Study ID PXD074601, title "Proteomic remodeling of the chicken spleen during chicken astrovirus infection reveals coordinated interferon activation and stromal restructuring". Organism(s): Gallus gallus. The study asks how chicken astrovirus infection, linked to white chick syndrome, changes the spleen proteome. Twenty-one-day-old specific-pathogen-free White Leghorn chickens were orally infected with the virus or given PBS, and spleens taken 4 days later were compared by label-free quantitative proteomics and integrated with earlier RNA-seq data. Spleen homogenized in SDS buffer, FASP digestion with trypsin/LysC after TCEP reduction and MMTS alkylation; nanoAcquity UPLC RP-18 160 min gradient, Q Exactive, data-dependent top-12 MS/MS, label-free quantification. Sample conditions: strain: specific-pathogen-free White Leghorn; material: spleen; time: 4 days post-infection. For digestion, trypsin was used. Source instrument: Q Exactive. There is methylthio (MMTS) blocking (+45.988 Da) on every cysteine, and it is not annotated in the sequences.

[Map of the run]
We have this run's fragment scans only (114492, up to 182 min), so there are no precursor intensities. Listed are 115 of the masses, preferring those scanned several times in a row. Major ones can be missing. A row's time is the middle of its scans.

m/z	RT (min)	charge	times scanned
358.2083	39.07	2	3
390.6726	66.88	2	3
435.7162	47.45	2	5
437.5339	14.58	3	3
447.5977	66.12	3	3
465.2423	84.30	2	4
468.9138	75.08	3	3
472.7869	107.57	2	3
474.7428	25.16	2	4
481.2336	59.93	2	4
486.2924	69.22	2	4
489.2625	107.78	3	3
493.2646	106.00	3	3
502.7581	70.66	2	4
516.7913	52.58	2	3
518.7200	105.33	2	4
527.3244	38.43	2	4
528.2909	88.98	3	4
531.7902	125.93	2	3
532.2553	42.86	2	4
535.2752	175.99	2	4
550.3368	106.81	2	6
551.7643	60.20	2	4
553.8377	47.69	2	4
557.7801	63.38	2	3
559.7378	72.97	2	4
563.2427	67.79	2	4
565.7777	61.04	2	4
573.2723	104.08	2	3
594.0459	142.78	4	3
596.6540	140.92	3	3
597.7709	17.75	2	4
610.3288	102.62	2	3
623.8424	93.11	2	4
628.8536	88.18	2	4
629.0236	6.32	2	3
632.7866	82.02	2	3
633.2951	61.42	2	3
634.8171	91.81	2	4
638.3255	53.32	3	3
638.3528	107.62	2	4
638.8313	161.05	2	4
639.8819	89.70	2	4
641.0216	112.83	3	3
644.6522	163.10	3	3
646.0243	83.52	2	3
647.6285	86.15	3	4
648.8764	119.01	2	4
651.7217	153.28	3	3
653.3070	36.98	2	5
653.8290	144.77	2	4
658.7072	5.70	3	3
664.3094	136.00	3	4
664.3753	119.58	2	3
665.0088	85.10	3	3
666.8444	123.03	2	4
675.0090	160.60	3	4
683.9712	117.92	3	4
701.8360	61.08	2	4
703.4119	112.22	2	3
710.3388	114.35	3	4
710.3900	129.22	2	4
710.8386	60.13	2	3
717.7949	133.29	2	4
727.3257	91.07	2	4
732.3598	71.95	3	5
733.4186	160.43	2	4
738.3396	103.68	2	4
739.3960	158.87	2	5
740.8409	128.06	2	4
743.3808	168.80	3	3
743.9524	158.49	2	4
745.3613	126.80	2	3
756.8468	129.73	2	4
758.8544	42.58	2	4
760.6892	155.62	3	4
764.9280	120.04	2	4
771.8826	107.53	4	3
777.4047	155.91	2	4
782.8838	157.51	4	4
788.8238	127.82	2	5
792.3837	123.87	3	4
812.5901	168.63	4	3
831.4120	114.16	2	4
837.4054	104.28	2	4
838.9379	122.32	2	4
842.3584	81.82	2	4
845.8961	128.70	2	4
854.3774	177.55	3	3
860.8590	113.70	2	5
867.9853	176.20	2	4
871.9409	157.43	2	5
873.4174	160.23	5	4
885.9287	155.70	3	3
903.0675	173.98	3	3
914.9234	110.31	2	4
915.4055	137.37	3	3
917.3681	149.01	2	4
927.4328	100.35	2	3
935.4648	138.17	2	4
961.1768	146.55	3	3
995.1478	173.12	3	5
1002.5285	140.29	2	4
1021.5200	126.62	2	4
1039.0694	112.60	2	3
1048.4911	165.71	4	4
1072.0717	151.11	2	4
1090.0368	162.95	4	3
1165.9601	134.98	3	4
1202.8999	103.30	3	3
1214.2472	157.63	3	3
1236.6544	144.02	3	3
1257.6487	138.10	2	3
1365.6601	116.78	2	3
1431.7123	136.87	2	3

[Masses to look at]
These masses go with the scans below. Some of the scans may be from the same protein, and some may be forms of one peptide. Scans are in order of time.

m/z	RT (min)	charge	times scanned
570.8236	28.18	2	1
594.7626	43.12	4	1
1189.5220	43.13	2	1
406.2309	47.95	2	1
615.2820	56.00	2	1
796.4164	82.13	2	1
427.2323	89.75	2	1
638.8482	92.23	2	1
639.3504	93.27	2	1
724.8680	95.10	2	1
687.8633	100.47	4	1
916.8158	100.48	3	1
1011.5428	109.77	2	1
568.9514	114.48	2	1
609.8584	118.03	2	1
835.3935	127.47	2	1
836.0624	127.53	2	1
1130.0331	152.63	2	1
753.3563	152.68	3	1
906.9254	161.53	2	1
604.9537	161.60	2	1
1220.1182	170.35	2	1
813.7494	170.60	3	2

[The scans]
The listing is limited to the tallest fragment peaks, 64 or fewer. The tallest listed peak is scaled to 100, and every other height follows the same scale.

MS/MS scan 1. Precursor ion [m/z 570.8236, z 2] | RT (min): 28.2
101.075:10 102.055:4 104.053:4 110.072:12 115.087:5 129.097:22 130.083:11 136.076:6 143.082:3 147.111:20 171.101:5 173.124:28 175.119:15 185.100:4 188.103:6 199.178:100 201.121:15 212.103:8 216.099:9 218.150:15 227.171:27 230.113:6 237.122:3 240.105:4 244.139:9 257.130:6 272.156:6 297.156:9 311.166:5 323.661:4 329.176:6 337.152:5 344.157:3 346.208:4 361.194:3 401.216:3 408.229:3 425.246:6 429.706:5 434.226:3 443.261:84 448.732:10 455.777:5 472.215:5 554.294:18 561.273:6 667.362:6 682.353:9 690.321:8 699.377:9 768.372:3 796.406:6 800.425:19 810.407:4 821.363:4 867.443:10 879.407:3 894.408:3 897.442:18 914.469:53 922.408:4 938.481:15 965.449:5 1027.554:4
Identified fragments:
- y1, 147.111
- y2, 218.150
- y3, 346.208
- y4, 443.261
- y6, 699.377
- y7, 800.425
- y8, 914.469
- y9, 1027.554
- y2-NH3, 201.121
- y5-NH3, 554.294
- y6-NH3, 682.353
- y8-NH3, 897.442
- y8-H2O^2, 448.732
- a2, 199.178
- internal NT-CO, 188.103
- internal TQ-H2O, 212.103
- internal NT, 216.099
- internal TQ, 230.113
- internal PQA, 297.156
- internal NTQ, 344.157
- internal NTQQ, 472.215
Peptide call: LINTQQPQAK (0.99)
Source protein: Platelet-activating factor acetylhydrolase IB subunit alpha2 (PAFAH1B2, Q5ZMS2)

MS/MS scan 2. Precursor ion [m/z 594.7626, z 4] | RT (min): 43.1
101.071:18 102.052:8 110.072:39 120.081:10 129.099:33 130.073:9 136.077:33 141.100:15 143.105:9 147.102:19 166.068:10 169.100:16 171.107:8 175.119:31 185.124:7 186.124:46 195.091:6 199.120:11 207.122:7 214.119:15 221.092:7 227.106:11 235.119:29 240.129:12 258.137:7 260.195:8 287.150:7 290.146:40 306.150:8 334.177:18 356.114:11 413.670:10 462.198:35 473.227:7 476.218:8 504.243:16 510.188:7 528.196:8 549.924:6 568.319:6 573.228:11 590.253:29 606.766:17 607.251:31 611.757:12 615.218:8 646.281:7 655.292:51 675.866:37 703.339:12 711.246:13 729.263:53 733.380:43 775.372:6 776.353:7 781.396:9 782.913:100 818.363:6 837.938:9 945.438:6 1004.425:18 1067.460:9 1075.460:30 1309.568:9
Identified fragments:
- y1, 175.119
- y2, 290.146
- y4, 462.198
- y5, 590.253
- y6, 703.339
- y7, 818.363
- y9, 1004.425
- y10, 1075.460
- y11^2, 606.766
- y12, 1309.568
- y12^2, 655.292
- y16^3, 549.924
- b6, 615.218
- b7, 729.263
- b11, 1067.460
- y5-NH3, 573.228
- y12-H2O^2, 646.281
- b7-H2O, 711.246
- internal PHAADD, 607.251
- immonium Q, 101.071
- immonium H, 110.072
Peptide call: MSHGDSNPAAVPHAADDIQGDDR (0.99)
Source protein: Platelet-activating factor acetylhydrolase IB subunit alpha2 (PAFAH1B2, Q5ZMS2)

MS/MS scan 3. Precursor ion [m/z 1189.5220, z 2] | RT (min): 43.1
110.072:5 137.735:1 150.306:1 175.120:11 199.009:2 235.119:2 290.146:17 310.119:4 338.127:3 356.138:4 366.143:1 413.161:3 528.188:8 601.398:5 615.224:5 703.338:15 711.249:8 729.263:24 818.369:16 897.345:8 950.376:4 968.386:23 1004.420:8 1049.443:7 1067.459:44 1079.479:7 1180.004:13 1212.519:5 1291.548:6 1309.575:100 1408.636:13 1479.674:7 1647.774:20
Identified fragments:
- y1, 175.120
- y2, 290.146
- y6, 703.338
- y7, 818.369
- y9, 1004.420
- y11, 1212.519
- y12, 1309.575
- y13, 1408.636
- y14, 1479.674
- y16, 1647.774
- y21^2, 1079.479
- b3, 356.138
- b4, 413.161
- b5, 528.188
- b6, 615.224
- b7, 729.263
- b9, 897.345
- b10, 968.386
- b11, 1067.459
- y12-H2O, 1291.548
- b3-H2O, 338.127
- b7-H2O, 711.249
- b10-H2O, 950.376
- b11-H2O, 1049.443
- p-NH3^2, 1180.004
- internal PH, 235.119
- immonium H, 110.072
Peptide call: MSHGDSNPAAVPHAADDIQGDDR with an M+2 precursor (0.99)
Source protein: Platelet-activating factor acetylhydrolase IB subunit alpha2 (PAFAH1B2, Q5ZMS2)

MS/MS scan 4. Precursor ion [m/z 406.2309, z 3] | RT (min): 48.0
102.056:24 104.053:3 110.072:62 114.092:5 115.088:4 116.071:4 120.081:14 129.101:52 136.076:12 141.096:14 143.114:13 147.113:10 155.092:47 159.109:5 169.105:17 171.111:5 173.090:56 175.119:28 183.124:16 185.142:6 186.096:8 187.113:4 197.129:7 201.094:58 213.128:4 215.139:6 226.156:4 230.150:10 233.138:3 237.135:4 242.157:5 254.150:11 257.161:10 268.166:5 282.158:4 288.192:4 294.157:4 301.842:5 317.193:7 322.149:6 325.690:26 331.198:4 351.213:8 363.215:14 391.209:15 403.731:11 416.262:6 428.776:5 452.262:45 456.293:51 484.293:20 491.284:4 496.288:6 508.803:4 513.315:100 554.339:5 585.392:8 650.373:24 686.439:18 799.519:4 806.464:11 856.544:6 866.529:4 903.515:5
Identified fragments:
- y1, 175.119
- y3, 317.193
- y4, 416.262
- y5, 513.315
- y5^2, 257.161
- y6, 650.373
- y6^2, 325.690
- y8, 806.464
- y8^2, 403.731
- y9, 903.515
- y9^2, 452.262
- y9^3, 301.842
- y10^2, 508.803
- y5-NH3, 496.288
- a2, 173.090
- internal VA, 171.111
- internal PV, 197.129
- internal VH, 237.135
- internal PGV, 254.150
- internal LPG, 268.166
- internal GVH, 294.157
- internal PGVH, 391.209
- immonium E, 102.056
- immonium H, 110.072
Peptide call: AELPGVHPVAAR (0.99)
Source protein: Uridine 5'-monophosphate synthase (RCJMB04_1g10, Q5ZMR2)

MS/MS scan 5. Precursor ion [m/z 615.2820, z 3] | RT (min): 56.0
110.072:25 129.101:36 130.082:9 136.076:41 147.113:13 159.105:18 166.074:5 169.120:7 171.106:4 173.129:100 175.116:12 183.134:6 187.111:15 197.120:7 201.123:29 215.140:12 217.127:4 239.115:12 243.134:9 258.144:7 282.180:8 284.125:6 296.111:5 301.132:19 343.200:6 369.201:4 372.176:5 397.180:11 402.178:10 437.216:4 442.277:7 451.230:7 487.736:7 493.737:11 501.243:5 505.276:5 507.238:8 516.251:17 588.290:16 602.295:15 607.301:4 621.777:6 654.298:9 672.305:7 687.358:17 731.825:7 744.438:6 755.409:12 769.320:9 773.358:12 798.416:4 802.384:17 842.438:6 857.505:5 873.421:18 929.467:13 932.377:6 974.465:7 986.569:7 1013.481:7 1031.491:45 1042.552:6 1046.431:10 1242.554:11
Identified fragments:
- y1, 147.113
- y2, 296.111
- y5, 654.298
- y6, 769.320
- y7, 932.377
- y8, 1046.431
- y10, 1242.554
- y10^2, 621.777
- y11^2, 672.305
- b2, 201.123
- b4, 501.243
- b5, 602.295
- b7, 798.416
- y12-H2O^2, 731.825
- a2, 173.129
- internal YHT, 402.178
- immonium H, 110.072
- immonium Y, 136.076
Peptide call: SLYHTPVNYDKETCK (0.99)
Source protein: Beta-microseminoprotein (LOC100858647, A0A8V0ZHU1)

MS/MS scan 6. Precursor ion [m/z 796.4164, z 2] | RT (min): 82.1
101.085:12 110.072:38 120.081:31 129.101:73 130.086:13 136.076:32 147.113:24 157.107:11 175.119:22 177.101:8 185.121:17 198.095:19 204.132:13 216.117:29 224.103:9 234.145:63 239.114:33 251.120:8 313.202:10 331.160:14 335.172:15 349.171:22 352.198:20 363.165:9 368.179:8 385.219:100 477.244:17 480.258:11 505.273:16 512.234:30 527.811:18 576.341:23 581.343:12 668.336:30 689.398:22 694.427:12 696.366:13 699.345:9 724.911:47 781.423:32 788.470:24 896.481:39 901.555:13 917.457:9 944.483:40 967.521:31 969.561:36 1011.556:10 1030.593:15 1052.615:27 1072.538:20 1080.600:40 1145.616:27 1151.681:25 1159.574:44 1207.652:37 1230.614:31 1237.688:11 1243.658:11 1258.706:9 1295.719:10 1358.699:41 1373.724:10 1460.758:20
Identified fragments:
- y1, 147.113
- y2, 234.145
- y3, 349.171
- y4, 512.234
- y6, 696.366
- b3, 385.219
- b5, 581.343
- b6, 694.427
- b8, 896.481
- b9, 967.521
- b10, 1080.600
- b11, 1243.658
- b12, 1358.699
- y1-H2O, 129.101
- y1-NH3, 130.086
- y3-H2O, 331.160
- a10, 1052.615
- immonium Y, 136.076
Peptide call: RLDPVISDAIYDSK (0.99)
Source protein: Nuclear factor NF-kappa-B p105 subunit (NFKB1, Q04861)
Likely co-fragmented peptide: ASGFASQYIYGSSVR, 2+, precursor 796.89. Ions: y1 175.119, b4 363.165, y5 505.273, y6 668.336, y7 781.423, y8 944.483, y9 1072.538, y10 1159.574, y11 1230.614

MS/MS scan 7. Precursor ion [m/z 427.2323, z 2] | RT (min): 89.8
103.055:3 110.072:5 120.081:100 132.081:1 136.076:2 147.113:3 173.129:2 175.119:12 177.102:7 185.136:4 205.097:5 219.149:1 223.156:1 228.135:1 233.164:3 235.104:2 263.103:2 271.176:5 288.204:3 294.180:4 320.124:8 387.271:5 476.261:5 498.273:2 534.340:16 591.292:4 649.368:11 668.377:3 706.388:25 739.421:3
Identified fragments:
- y1, 175.119
- y2, 288.204
- y3, 387.271
- y4, 534.340
- y5, 649.368
- y6, 706.388
- b2, 205.097
- b3, 320.124
- y2-NH3, 271.176
- a2, 177.102
- internal DF, 263.103
- immonium F, 120.081
Peptide call: FGDFVLR (0.99)
Source protein: Uridine 5'-monophosphate synthase (RCJMB04_1g10, Q5ZMR2)

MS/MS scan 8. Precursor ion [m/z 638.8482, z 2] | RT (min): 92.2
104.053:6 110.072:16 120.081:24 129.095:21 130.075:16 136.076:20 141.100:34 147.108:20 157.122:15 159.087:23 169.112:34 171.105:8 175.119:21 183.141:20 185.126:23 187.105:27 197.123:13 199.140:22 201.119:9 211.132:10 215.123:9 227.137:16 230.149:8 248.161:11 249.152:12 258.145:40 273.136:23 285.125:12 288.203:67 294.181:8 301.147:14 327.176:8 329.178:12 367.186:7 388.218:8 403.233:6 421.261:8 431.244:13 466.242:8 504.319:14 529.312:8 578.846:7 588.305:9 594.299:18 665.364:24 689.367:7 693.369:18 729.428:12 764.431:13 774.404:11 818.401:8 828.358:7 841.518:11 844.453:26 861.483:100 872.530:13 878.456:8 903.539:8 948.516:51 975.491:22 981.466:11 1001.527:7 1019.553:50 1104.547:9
Identified fragments:
- y1, 175.119
- y2, 288.203
- y3, 403.233
- y5, 665.364
- y6, 764.431
- y7, 861.483
- y7^2, 431.244
- y8, 948.516
- y9, 1019.553
- b3, 258.145
- y7-NH3, 844.453
- a3, 230.149
- immonium Y, 136.076
Peptide call: SGIASPVYVDLR (0.99)
Source protein: Uridine 5'-monophosphate synthase (RCJMB04_1g10, Q5ZMR2)
Likely co-fragmented peptide: HTQVQVLPESGETPLFK, 3+, precursor 637.34. Ions: y2 294.181, b4 466.242, y4 504.319, b5 594.299, b6 693.369

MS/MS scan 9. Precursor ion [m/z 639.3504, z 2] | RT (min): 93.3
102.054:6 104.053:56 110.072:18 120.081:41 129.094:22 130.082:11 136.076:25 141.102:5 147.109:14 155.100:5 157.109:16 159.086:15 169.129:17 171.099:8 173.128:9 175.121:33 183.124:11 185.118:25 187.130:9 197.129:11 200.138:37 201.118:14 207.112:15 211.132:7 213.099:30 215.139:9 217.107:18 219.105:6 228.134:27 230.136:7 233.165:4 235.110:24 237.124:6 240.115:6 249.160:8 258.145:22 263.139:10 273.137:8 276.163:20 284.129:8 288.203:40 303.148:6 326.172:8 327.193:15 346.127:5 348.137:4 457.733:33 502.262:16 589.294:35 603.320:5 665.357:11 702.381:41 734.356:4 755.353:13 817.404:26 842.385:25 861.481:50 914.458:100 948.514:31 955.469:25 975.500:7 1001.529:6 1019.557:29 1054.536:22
Identified fragments:
- y1, 175.121
- y2, 288.203
- y5, 665.357
- y7, 861.481
- y8, 948.514
- y9, 1019.557
- b3, 258.145
- y1-H2O, 157.109
- y9-H2O, 1001.529
- immonium Y, 136.076
Peptide call: SGIASPVYVDLR with an M+1 precursor (0.99)
Source protein: Uridine 5'-monophosphate synthase (RCJMB04_1g10, Q5ZMR2)

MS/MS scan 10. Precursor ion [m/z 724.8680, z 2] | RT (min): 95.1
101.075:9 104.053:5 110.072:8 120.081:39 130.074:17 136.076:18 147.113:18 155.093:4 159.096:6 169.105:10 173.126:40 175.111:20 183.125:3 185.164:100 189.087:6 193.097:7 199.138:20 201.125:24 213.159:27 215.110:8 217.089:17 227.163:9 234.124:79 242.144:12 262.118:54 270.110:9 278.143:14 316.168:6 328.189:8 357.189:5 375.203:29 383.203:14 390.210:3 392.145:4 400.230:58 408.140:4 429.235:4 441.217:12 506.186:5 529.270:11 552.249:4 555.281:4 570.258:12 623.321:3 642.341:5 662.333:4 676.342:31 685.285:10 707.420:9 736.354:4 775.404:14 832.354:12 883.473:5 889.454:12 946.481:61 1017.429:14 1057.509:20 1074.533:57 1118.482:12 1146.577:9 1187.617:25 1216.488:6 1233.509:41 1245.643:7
Identified fragments:
- y4, 400.230
- y5, 529.270
- y6, 676.342
- y7, 775.404
- y8, 889.454
- y9, 946.481
- y10, 1074.533
- y11, 1187.617
- b2, 262.118
- b3, 375.203
- y4-NH3, 383.203
- y10-NH3, 1057.509
- b3-H2O, 357.189
- a2, 234.124
- immonium F, 120.081
Peptide call: NFIQGNVFEPGAR (0.99)
Source protein: Uridine 5'-monophosphate synthase (RCJMB04_1g10, Q5ZMR2)
Likely co-fragmented peptide: LVDTANFDEYMK, 2+, precursor 723.33. Ions: y1 147.113, b2 213.159, b3 328.189, b4 429.235, y3 441.217, y4 570.258, y5 685.285, y6 832.354, y8 1017.429, y9 1118.482, y10 1233.509

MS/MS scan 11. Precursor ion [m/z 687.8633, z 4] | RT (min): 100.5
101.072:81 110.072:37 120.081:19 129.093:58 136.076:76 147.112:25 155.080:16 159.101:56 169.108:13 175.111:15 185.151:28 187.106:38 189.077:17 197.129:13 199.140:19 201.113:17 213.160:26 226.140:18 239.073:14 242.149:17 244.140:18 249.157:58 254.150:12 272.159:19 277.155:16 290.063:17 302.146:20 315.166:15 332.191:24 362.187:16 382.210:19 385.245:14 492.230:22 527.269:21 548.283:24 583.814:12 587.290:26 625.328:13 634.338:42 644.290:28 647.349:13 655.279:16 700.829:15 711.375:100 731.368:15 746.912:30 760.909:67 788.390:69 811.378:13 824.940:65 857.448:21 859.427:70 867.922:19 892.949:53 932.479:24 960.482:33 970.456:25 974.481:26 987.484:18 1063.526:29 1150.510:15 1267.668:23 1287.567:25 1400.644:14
Identified fragments:
- y1, 147.112
- y3, 332.191
- y7, 731.368
- y8, 788.390
- y9, 859.427
- y10, 987.484
- b2, 187.106
- b9^2, 527.269
- b10^2, 583.814
- b11, 1267.668
- b11^2, 634.338
- b13^2, 711.375
- b14^2, 760.909
- b15^2, 824.940
- y3-NH3, 315.166
- y10-NH3, 970.456
- b11-H2O^2, 625.328
- internal PGV, 254.150
- internal PGVQ, 382.210
- immonium Q, 101.072
- immonium H, 110.072
- immonium F, 120.081
Peptide call: VSDKPEFLHLTPGVQLQAGGDNLGQK (0.99)
Source protein: Uridine 5'-monophosphate synthase (RCJMB04_1g10, Q5ZMR2)

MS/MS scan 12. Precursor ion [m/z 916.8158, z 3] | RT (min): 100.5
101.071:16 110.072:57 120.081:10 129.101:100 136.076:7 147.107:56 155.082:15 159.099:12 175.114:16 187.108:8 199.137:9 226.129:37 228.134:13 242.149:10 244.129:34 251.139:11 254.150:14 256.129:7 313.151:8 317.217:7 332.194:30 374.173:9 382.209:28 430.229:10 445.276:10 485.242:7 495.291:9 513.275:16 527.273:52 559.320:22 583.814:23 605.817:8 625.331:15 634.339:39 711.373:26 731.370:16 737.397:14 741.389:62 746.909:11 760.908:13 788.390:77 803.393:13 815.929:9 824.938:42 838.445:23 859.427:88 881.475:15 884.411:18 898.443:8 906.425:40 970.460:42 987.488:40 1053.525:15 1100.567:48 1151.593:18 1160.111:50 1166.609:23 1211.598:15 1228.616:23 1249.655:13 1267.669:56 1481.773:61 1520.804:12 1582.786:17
Same neutral mass as scan 11, at another charge and at about the same time. The peaks in common include that scan's b13^2, b14^2, b15^2, y3, y7, y8, y9 and y10.
Identified fragments:
- y3, 332.194
- y4, 445.276
- y5, 559.320
- y7, 731.370
- y8, 788.390
- y9, 859.427
- y10, 987.488
- y11, 1100.567
- y12, 1228.616
- y15, 1481.773
- y15^2, 741.389
- y22^2, 1160.111
- b2, 187.108
- b4, 430.229
- b7, 803.393
- b9, 1053.525
- b10, 1166.609
- b10^2, 583.814
- b11, 1267.669
- b11^2, 634.339
- b13^2, 711.373
- b14, 1520.804
- b14^2, 760.908
- b15^2, 824.938
- b16^2, 881.475
- y1-H2O, 129.101
- y10-NH3, 970.460
- y10-H2O^2, 485.242
- y12-NH3, 1211.598
- y12-H2O^2, 605.817
- y22-NH3^2, 1151.593
- b11-H2O, 1249.655
- b11-H2O^2, 625.331
- b15-H2O^2, 815.929
- internal PG, 155.082
- internal VQ, 228.134
- internal QL, 242.149
- internal DK, 244.129
- internal PGV, 254.150
- internal TPG, 256.129
- internal PEF, 374.173
- internal PGVQ, 382.209
- internal PGVQL, 495.291
- internal PEFLHL, 737.397
- immonium Q, 101.071
- immonium H, 110.072
- immonium F, 120.081
Peptide call: VSDKPEFLHLTPGVQLQAGGDNLGQK (0.99)
Source protein: Uridine 5'-monophosphate synthase (RCJMB04_1g10, Q5ZMR2)

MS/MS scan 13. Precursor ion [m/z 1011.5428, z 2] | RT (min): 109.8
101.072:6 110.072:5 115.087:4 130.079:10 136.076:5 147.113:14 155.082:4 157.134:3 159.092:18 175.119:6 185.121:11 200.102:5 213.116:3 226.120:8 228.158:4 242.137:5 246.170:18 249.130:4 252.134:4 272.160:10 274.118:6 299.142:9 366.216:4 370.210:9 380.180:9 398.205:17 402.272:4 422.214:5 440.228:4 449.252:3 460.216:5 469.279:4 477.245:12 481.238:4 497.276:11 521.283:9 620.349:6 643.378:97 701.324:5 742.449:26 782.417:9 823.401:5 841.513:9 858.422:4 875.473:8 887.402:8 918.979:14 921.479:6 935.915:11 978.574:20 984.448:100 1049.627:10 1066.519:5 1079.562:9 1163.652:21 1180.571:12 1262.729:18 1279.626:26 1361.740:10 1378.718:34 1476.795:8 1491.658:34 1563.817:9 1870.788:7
Identified fragments:
- y1, 147.113
- y4, 402.272
- y7, 643.378
- y8, 742.449
- y9, 841.513
- y10, 978.574
- y11, 1049.627
- y12, 1163.652
- y13, 1262.729
- y15, 1476.795
- y16^2, 782.417
- y17^2, 875.473
- y18^2, 918.979
- b3, 272.160
- b8, 858.422
- b11, 1180.571
- b12, 1279.626
- b13, 1378.718
- b4-H2O, 440.228
- a2, 157.134
- internal PG, 155.082
- internal SW, 274.118
- internal PGSGV, 398.205
- internal VNAH, 422.214
- immonium H, 110.072
- immonium W, 159.092
Peptide call: IASWSDVVNAHVVPGSGVVK with an M+1 precursor (0.99)
Source protein: Uridine 5'-monophosphate synthase (RCJMB04_1g10, Q5ZMR2)

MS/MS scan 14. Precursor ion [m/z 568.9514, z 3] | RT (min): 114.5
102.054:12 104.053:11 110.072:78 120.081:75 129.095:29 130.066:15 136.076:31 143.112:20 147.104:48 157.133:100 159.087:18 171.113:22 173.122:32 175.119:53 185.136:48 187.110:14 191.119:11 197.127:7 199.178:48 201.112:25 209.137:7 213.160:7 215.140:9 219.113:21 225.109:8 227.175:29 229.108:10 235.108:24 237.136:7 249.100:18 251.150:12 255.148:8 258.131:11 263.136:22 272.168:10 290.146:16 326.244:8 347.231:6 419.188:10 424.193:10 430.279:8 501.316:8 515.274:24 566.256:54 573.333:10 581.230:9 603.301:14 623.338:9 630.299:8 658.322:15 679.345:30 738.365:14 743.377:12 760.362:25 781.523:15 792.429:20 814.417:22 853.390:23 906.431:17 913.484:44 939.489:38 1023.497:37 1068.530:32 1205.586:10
Identified fragments:
- y1, 175.119
- y2, 290.146
- y3, 419.188
- y4, 566.256
- y5, 679.345
- y6, 792.429
- y7, 939.489
- y8, 1068.530
- y9, 1205.586
- y9^2, 603.301
- y12^2, 760.362
- y10-H2O^2, 658.322
- a2, 157.133
- immonium E, 102.054
- immonium H, 110.072
- immonium F, 120.081
Peptide call: ALADQHEFLIFEDR with an M+1 precursor (0.99)
Source protein: Uridine 5'-monophosphate synthase (RCJMB04_1g10, Q5ZMR2)

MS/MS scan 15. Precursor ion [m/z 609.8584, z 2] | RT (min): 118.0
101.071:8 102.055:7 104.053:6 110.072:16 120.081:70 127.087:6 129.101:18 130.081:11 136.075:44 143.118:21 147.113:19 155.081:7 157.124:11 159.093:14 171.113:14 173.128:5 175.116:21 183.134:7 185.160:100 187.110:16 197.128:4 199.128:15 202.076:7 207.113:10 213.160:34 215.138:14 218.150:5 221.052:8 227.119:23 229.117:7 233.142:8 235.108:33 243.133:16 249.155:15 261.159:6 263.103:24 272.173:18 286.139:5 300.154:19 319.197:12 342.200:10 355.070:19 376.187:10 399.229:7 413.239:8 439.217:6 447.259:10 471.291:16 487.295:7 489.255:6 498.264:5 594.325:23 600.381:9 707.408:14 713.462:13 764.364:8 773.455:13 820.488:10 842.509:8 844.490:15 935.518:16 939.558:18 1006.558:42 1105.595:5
Identified fragments:
- y1, 147.113
- y2, 218.150
- y3, 319.197
- y4, 447.259
- y5, 594.325
- y6, 707.408
- y7, 820.488
- y8, 935.518
- y9, 1006.558
- b2, 213.160
- b4, 399.229
- y1-H2O, 129.101
- internal VAD, 286.139
- internal ADL, 300.154
- internal DLL, 342.200
- internal ADLL, 413.239
- immonium Q, 101.071
- immonium F, 120.081
Peptide call: LVADLLFQTAK (0.99)
Source protein: Uridine 5'-monophosphate synthase (RCJMB04_1g10, Q5ZMR2)

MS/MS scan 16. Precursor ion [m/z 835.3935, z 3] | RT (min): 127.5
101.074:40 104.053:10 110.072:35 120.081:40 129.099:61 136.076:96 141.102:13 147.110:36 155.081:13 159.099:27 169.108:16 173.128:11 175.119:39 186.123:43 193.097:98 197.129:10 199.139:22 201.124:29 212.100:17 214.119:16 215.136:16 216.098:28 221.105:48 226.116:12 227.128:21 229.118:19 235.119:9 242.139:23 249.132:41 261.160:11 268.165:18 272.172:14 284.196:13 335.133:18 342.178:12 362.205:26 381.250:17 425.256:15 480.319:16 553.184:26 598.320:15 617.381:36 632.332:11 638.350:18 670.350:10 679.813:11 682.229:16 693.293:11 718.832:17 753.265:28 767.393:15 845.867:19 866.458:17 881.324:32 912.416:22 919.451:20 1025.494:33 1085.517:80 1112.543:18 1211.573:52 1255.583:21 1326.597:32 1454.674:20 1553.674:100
Identified fragments:
- y1, 175.119
- y5, 553.184
- y6, 682.229
- y7, 753.265
- y8, 881.324
- y14, 1553.674
- y15^2, 845.867
- y20^2, 1085.517
- b3, 335.133
- a2, 193.097
- internal PGL, 268.165
- internal GLL, 284.196
- internal PGLL, 381.250
- internal PGLLV, 480.319
- internal PGLLVH, 617.381
- immonium H, 110.072
- immonium Y, 136.076
Peptide call: GYNPGLLVHPELGYLQAEGCGDR (0.90)
Source protein: Nuclear factor NF-kappa-B p105 subunit (NFKB1, Q04861)

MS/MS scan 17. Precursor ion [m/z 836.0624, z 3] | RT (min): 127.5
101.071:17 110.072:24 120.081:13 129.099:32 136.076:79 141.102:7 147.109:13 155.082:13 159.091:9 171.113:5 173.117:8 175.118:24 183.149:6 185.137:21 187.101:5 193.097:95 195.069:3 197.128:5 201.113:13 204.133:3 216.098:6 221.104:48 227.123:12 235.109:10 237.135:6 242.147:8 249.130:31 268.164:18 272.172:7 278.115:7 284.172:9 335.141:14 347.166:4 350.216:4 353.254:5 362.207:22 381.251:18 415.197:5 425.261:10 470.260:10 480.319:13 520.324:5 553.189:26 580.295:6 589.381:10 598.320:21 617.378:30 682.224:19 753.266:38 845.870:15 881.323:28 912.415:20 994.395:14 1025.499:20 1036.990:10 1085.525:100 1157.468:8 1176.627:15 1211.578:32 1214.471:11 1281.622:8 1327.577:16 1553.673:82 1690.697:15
Identified fragments:
- y1, 175.118
- y3, 347.166
- y5, 553.189
- y6, 682.224
- y7, 753.266
- y8, 881.323
- y9, 994.395
- y10, 1157.468
- y12, 1327.577
- y14, 1553.673
- y15^2, 845.870
- y19^2, 1036.990
- y20^2, 1085.525
- b11-H2O^2, 580.295
- a2, 193.097
- internal PG, 155.082
- internal GL, 171.113
- internal VH, 237.135
- internal LQ, 242.147
- internal PGL, 268.164
- internal YN, 278.115
- internal LVH, 350.216
- internal PGLL, 381.251
- internal PGLLV, 480.319
- internal PGLLVH, 617.378
- immonium Q, 101.071
- immonium H, 110.072
- immonium Y, 136.076
Peptide call: GYNPGLLVHPELGYLQAEGCGDR with an M+2 precursor (0.99)
Source protein: Nuclear factor NF-kappa-B p105 subunit (NFKB1, Q04861)

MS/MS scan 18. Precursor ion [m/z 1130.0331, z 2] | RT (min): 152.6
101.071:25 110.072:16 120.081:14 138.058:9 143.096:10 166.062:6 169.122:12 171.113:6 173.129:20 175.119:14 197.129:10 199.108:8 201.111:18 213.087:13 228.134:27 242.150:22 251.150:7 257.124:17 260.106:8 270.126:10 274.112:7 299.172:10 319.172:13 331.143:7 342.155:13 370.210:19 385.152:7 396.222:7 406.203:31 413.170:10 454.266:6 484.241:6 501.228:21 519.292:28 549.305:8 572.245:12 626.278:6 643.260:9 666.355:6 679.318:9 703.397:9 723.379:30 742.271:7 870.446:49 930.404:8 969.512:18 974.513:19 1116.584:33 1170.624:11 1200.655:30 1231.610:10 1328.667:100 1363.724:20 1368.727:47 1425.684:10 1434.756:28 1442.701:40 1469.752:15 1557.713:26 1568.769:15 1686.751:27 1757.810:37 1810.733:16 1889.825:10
Identified fragments:
- y1, 175.119
- y3, 319.172
- y4, 406.203
- y5, 519.292
- y6, 666.355
- y7, 723.379
- y8, 870.446
- y9, 969.512
- y10, 1116.584
- y11, 1231.610
- y12, 1328.667
- y13, 1442.701
- y14, 1557.713
- y15, 1686.751
- y16, 1757.810
- b3, 242.150
- b4, 370.210
- b9, 930.404
- y13-NH3, 1425.684
- internal AV, 171.113
- internal PD, 213.087
- internal VQ, 228.134
- internal QM, 260.106
- internal AVQ, 299.172
- internal QMA, 331.143
- immonium Q, 101.071
- immonium F, 120.081
Peptide call: AAVQMAEDNPDFVFGFISGSR with an M+1 precursor (0.99)
Source protein: Uridine 5'-monophosphate synthase (RCJMB04_1g10, Q5ZMR2)

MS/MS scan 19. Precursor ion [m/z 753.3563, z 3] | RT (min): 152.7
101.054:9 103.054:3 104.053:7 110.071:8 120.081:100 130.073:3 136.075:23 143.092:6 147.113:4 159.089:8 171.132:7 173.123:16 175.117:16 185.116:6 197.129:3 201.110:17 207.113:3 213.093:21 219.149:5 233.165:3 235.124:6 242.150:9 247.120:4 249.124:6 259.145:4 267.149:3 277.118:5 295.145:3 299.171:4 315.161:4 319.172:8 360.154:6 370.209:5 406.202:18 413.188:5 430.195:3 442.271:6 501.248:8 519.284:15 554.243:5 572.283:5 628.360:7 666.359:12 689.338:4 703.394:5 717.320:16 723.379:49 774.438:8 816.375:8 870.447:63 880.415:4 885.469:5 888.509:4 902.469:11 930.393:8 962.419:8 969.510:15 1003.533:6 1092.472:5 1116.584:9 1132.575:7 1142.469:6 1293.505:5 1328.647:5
Identified fragments:
- y1, 175.117
- y3, 319.172
- y4, 406.202
- y5, 519.284
- y6, 666.359
- y7, 723.379
- y8, 870.447
- y9, 969.510
- y10, 1116.584
- y12, 1328.647
- b3, 242.150
- b4, 370.209
- b5, 501.248
- b6, 572.283
- b9, 930.393
- b11, 1142.469
- internal AVQ, 299.171
- internal PDF, 360.154
- immonium M, 104.053
- immonium F, 120.081
Peptide call: AAVQMAEDNPDFVFGFISGSR (0.99)
Source protein: Uridine 5'-monophosphate synthase (RCJMB04_1g10, Q5ZMR2)

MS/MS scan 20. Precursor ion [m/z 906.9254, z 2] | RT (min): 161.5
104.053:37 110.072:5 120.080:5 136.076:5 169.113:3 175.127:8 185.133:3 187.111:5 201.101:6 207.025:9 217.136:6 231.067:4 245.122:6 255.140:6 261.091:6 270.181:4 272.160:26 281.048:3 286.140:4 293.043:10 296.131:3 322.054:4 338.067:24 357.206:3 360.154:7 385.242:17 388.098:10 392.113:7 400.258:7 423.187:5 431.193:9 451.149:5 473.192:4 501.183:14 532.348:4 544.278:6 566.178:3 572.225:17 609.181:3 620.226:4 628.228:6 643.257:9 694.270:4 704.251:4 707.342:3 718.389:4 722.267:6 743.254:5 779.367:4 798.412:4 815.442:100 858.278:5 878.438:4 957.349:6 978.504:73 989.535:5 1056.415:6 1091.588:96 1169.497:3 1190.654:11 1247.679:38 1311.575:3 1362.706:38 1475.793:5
Identified fragments:
- y6, 718.389
- y7, 815.442
- y8, 978.504
- y9, 1091.588
- y10, 1190.654
- y11, 1247.679
- y12, 1362.706
- y13, 1475.793
- b2, 207.025
- b3, 338.067
- b4, 451.149
- b5, 566.178
- b7, 722.267
- y7-NH3, 798.412
- b7-H2O, 704.251
- a7, 694.270
- internal GVL, 270.181
- internal LDG, 286.140
- internal PFGE, 431.193
- internal PFGEI, 544.278
- immonium M, 104.053
- immonium F, 120.080
- immonium Y, 136.076
Peptide call: GCMLDGVLYPFGEIPR (0.99)
Source protein: Beta-microseminoprotein (LOC100858647, A0A8V0ZHU1)

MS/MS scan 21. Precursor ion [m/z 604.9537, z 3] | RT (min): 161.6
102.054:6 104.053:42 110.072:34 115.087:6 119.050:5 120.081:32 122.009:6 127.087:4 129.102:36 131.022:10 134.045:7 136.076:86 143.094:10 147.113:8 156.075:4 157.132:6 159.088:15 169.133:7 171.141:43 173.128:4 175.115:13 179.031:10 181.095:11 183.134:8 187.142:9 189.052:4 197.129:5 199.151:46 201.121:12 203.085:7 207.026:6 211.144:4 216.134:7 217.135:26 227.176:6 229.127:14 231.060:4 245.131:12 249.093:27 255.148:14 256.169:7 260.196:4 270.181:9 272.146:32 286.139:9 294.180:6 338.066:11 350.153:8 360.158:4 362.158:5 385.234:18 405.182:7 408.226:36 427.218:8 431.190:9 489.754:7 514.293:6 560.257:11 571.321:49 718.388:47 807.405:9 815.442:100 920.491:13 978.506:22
The same neutral mass as scan 20, in a different charge state and at about the same time. The peaks in common include scan 20's b2, b3, y6, y7 and y8.
Identified fragments:
- y5, 571.321
- y6, 718.388
- y7, 815.442
- y7^2, 408.226
- y8, 978.506
- y8^2, 489.754
- b2, 207.026
- b3, 338.066
- y2-NH3, 255.148
- a2, 179.031
- internal IP, 211.144
- internal ML-CO, 217.135
- internal ML, 245.131
- internal GVL, 270.181
- internal LDG, 286.139
- internal MLD, 360.158
- internal PFGE, 431.190
- immonium E, 102.054
- immonium M, 104.053
- immonium F, 120.081
- immonium Y, 136.076
Peptide call: GCMLDGVLYPFGEIPR (0.90)
Source protein: Beta-microseminoprotein (LOC100858647, A0A8V0ZHU1)

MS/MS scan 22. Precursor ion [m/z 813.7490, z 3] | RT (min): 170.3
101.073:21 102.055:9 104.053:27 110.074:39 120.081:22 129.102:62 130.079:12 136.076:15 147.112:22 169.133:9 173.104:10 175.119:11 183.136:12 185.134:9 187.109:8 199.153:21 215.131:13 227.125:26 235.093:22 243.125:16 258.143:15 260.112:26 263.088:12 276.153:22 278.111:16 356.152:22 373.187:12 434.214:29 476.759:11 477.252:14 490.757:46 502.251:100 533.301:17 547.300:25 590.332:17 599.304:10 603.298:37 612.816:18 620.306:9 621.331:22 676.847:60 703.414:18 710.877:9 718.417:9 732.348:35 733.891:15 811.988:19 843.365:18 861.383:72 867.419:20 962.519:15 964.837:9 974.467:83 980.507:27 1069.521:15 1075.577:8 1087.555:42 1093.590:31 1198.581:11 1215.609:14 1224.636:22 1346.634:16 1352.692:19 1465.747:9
Identified fragments:
- y1, 147.112
- y2, 276.153
- y4, 502.251
- y5, 603.298
- y6, 732.348
- y7, 861.383
- y8, 974.467
- y9, 1087.555
- y10, 1215.609
- y11, 1346.634
- b2, 263.088
- b7, 867.419
- b7^2, 434.214
- b8, 980.507
- b8^2, 490.757
- b9, 1093.590
- b9^2, 547.300
- b10, 1224.636
- b10^2, 612.816
- b11, 1352.692
- b11^2, 676.847
- y1-H2O, 129.102
- y2-H2O, 258.143
- y7-H2O, 843.365
- y10-NH3, 1198.581
- y10-H2O^2, 599.304
- b9-H2O, 1075.577
- a2, 235.093
- internal PLHEL, 590.332
- internal PLHELI, 703.414
- immonium E, 102.055
- immonium M, 104.053
Peptide call: ICKPLHELIMQLLEETPEEK (0.99)
Source protein: Platelet-activating factor acetylhydrolase IB subunit alpha2 (PAFAH1B2, Q5ZMS2)

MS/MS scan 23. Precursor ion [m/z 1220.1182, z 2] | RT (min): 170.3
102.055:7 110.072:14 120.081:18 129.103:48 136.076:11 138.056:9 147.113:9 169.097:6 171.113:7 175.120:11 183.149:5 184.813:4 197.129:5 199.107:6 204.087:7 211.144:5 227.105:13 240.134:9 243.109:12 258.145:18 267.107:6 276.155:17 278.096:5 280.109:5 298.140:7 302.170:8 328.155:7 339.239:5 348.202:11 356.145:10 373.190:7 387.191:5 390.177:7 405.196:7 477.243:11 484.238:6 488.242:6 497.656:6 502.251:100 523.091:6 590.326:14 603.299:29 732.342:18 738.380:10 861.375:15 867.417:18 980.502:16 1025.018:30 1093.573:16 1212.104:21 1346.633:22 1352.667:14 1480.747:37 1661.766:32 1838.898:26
The same neutral mass as scan 22, at another charge and at about the same time. The peaks in common include that scan's b11, y1, y2, y4, y5, y6, y7 and y11.
Identified fragments:
- y1, 147.113
- y2, 276.155
- y3, 405.196
- y4, 502.251
- y5, 603.299
- y6, 732.342
- y7, 861.375
- y11, 1346.633
- y15, 1838.898
- y17^2, 1025.018
- b4, 488.242
- b6, 738.380
- b7, 867.417
- b8, 980.502
- b9, 1093.573
- b11, 1352.667
- y1-H2O, 129.103
- y2-H2O, 258.145
- y3-H2O, 387.191
- y4-H2O, 484.238
- internal TP-CO, 171.113
- internal PL-CO, 183.149
- internal TP, 199.107
- internal PL, 211.144
- internal HE, 267.107
- internal CK, 278.096
- internal KPL, 339.239
- internal PLH, 348.202
- internal PEE, 356.145
- internal IMQ, 373.190
- internal PLHE, 477.243
- internal PLHEL, 590.326
- immonium E, 102.055
- immonium H, 110.072
Peptide call: ICKPLHELIMQLLEETPEEK (0.99)
Source protein: Platelet-activating factor acetylhydrolase IB subunit alpha2 (PAFAH1B2, Q5ZMS2)

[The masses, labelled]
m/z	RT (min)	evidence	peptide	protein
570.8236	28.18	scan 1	LINTQQPQAK	PAFAH1B2
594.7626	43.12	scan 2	MSHGDSNPAAVPHAADDIQGDDR	PAFAH1B2
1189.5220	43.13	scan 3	MSHGDSNPAAVPHAADDIQGDDR with an M+2 precursor	PAFAH1B2
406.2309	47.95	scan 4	AELPGVHPVAAR	Uridine 5'-monophosphate synthase (Q5ZMR2)
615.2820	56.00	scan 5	SLYHTPVNYDKETCK	Beta-microseminoprotein (A0A8V0ZHU1)
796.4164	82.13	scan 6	RLDPVISDAIYDSK	NFKB1
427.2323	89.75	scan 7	FGDFVLR	Uridine 5'-monophosphate synthase (Q5ZMR2)
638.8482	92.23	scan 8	SGIASPVYVDLR	Uridine 5'-monophosphate synthase (Q5ZMR2)
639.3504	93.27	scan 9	SGIASPVYVDLR with an M+1 precursor	Uridine 5'-monophosphate synthase (Q5ZMR2)
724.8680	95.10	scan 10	NFIQGNVFEPGAR	Uridine 5'-monophosphate synthase (Q5ZMR2)
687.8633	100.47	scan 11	VSDKPEFLHLTPGVQLQAGGDNLGQK	Uridine 5'-monophosphate synthase (Q5ZMR2)
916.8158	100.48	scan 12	VSDKPEFLHLTPGVQLQAGGDNLGQK	Uridine 5'-monophosphate synthase (Q5ZMR2)
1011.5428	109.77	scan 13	IASWSDVVNAHVVPGSGVVK with an M+1 precursor	Uridine 5'-monophosphate synthase (Q5ZMR2)
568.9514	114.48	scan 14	ALADQHEFLIFEDR with an M+1 precursor	Uridine 5'-monophosphate synthase (Q5ZMR2)
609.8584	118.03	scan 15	LVADLLFQTAK	Uridine 5'-monophosphate synthase (Q5ZMR2)
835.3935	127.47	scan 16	GYNPGLLVHPELGYLQAEGCGDR	NFKB1
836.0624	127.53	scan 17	GYNPGLLVHPELGYLQAEGCGDR with an M+2 precursor	NFKB1
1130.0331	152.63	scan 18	AAVQMAEDNPDFVFGFISGSR with an M+1 precursor	Uridine 5'-monophosphate synthase (Q5ZMR2)
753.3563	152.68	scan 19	AAVQMAEDNPDFVFGFISGSR	Uridine 5'-monophosphate synthase (Q5ZMR2)
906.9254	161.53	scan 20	GCMLDGVLYPFGEIPR	Beta-microseminoprotein (A0A8V0ZHU1)
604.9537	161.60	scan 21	GCMLDGVLYPFGEIPR	Beta-microseminoprotein (A0A8V0ZHU1)
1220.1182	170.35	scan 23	ICKPLHELIMQLLEETPEEK	PAFAH1B2
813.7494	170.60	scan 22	ICKPLHELIMQLLEETPEEK	PAFAH1B2

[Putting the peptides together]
- Scans 1, 2, 3, 22 and 23: 3 peptides of Platelet-activating factor acetylhydrolase IB subunit alpha2 (PAFAH1B2, Q5ZMS2). These scans cover residues 1-23, 124-133 and 205-224 of its 229 residues.
- Scans 4, 7, 8, 9, 10, 11, 12, 13, 14, 15, 18 and 19: 9 peptides of Uridine 5'-monophosphate synthase (RCJMB04_1g10, Q5ZMR2). These scans cover residues 21-39, 50-60, 197-209, 228-239, 297-310, 330-349 and 382-428 of its 479 residues.
- Scans 5, 20 and 21: 2 peptides of Beta-microseminoprotein (LOC100858647, A0A8V0ZHU1). These scans cover residues 99-114 and 132-146 of its 174 residues.
- Scans 6, 16 and 17: 2 peptides of Nuclear factor NF-kappa-B p105 subunit (NFKB1, Q04861). These scans cover residues 169-191 and 235-248 of its 983 residues.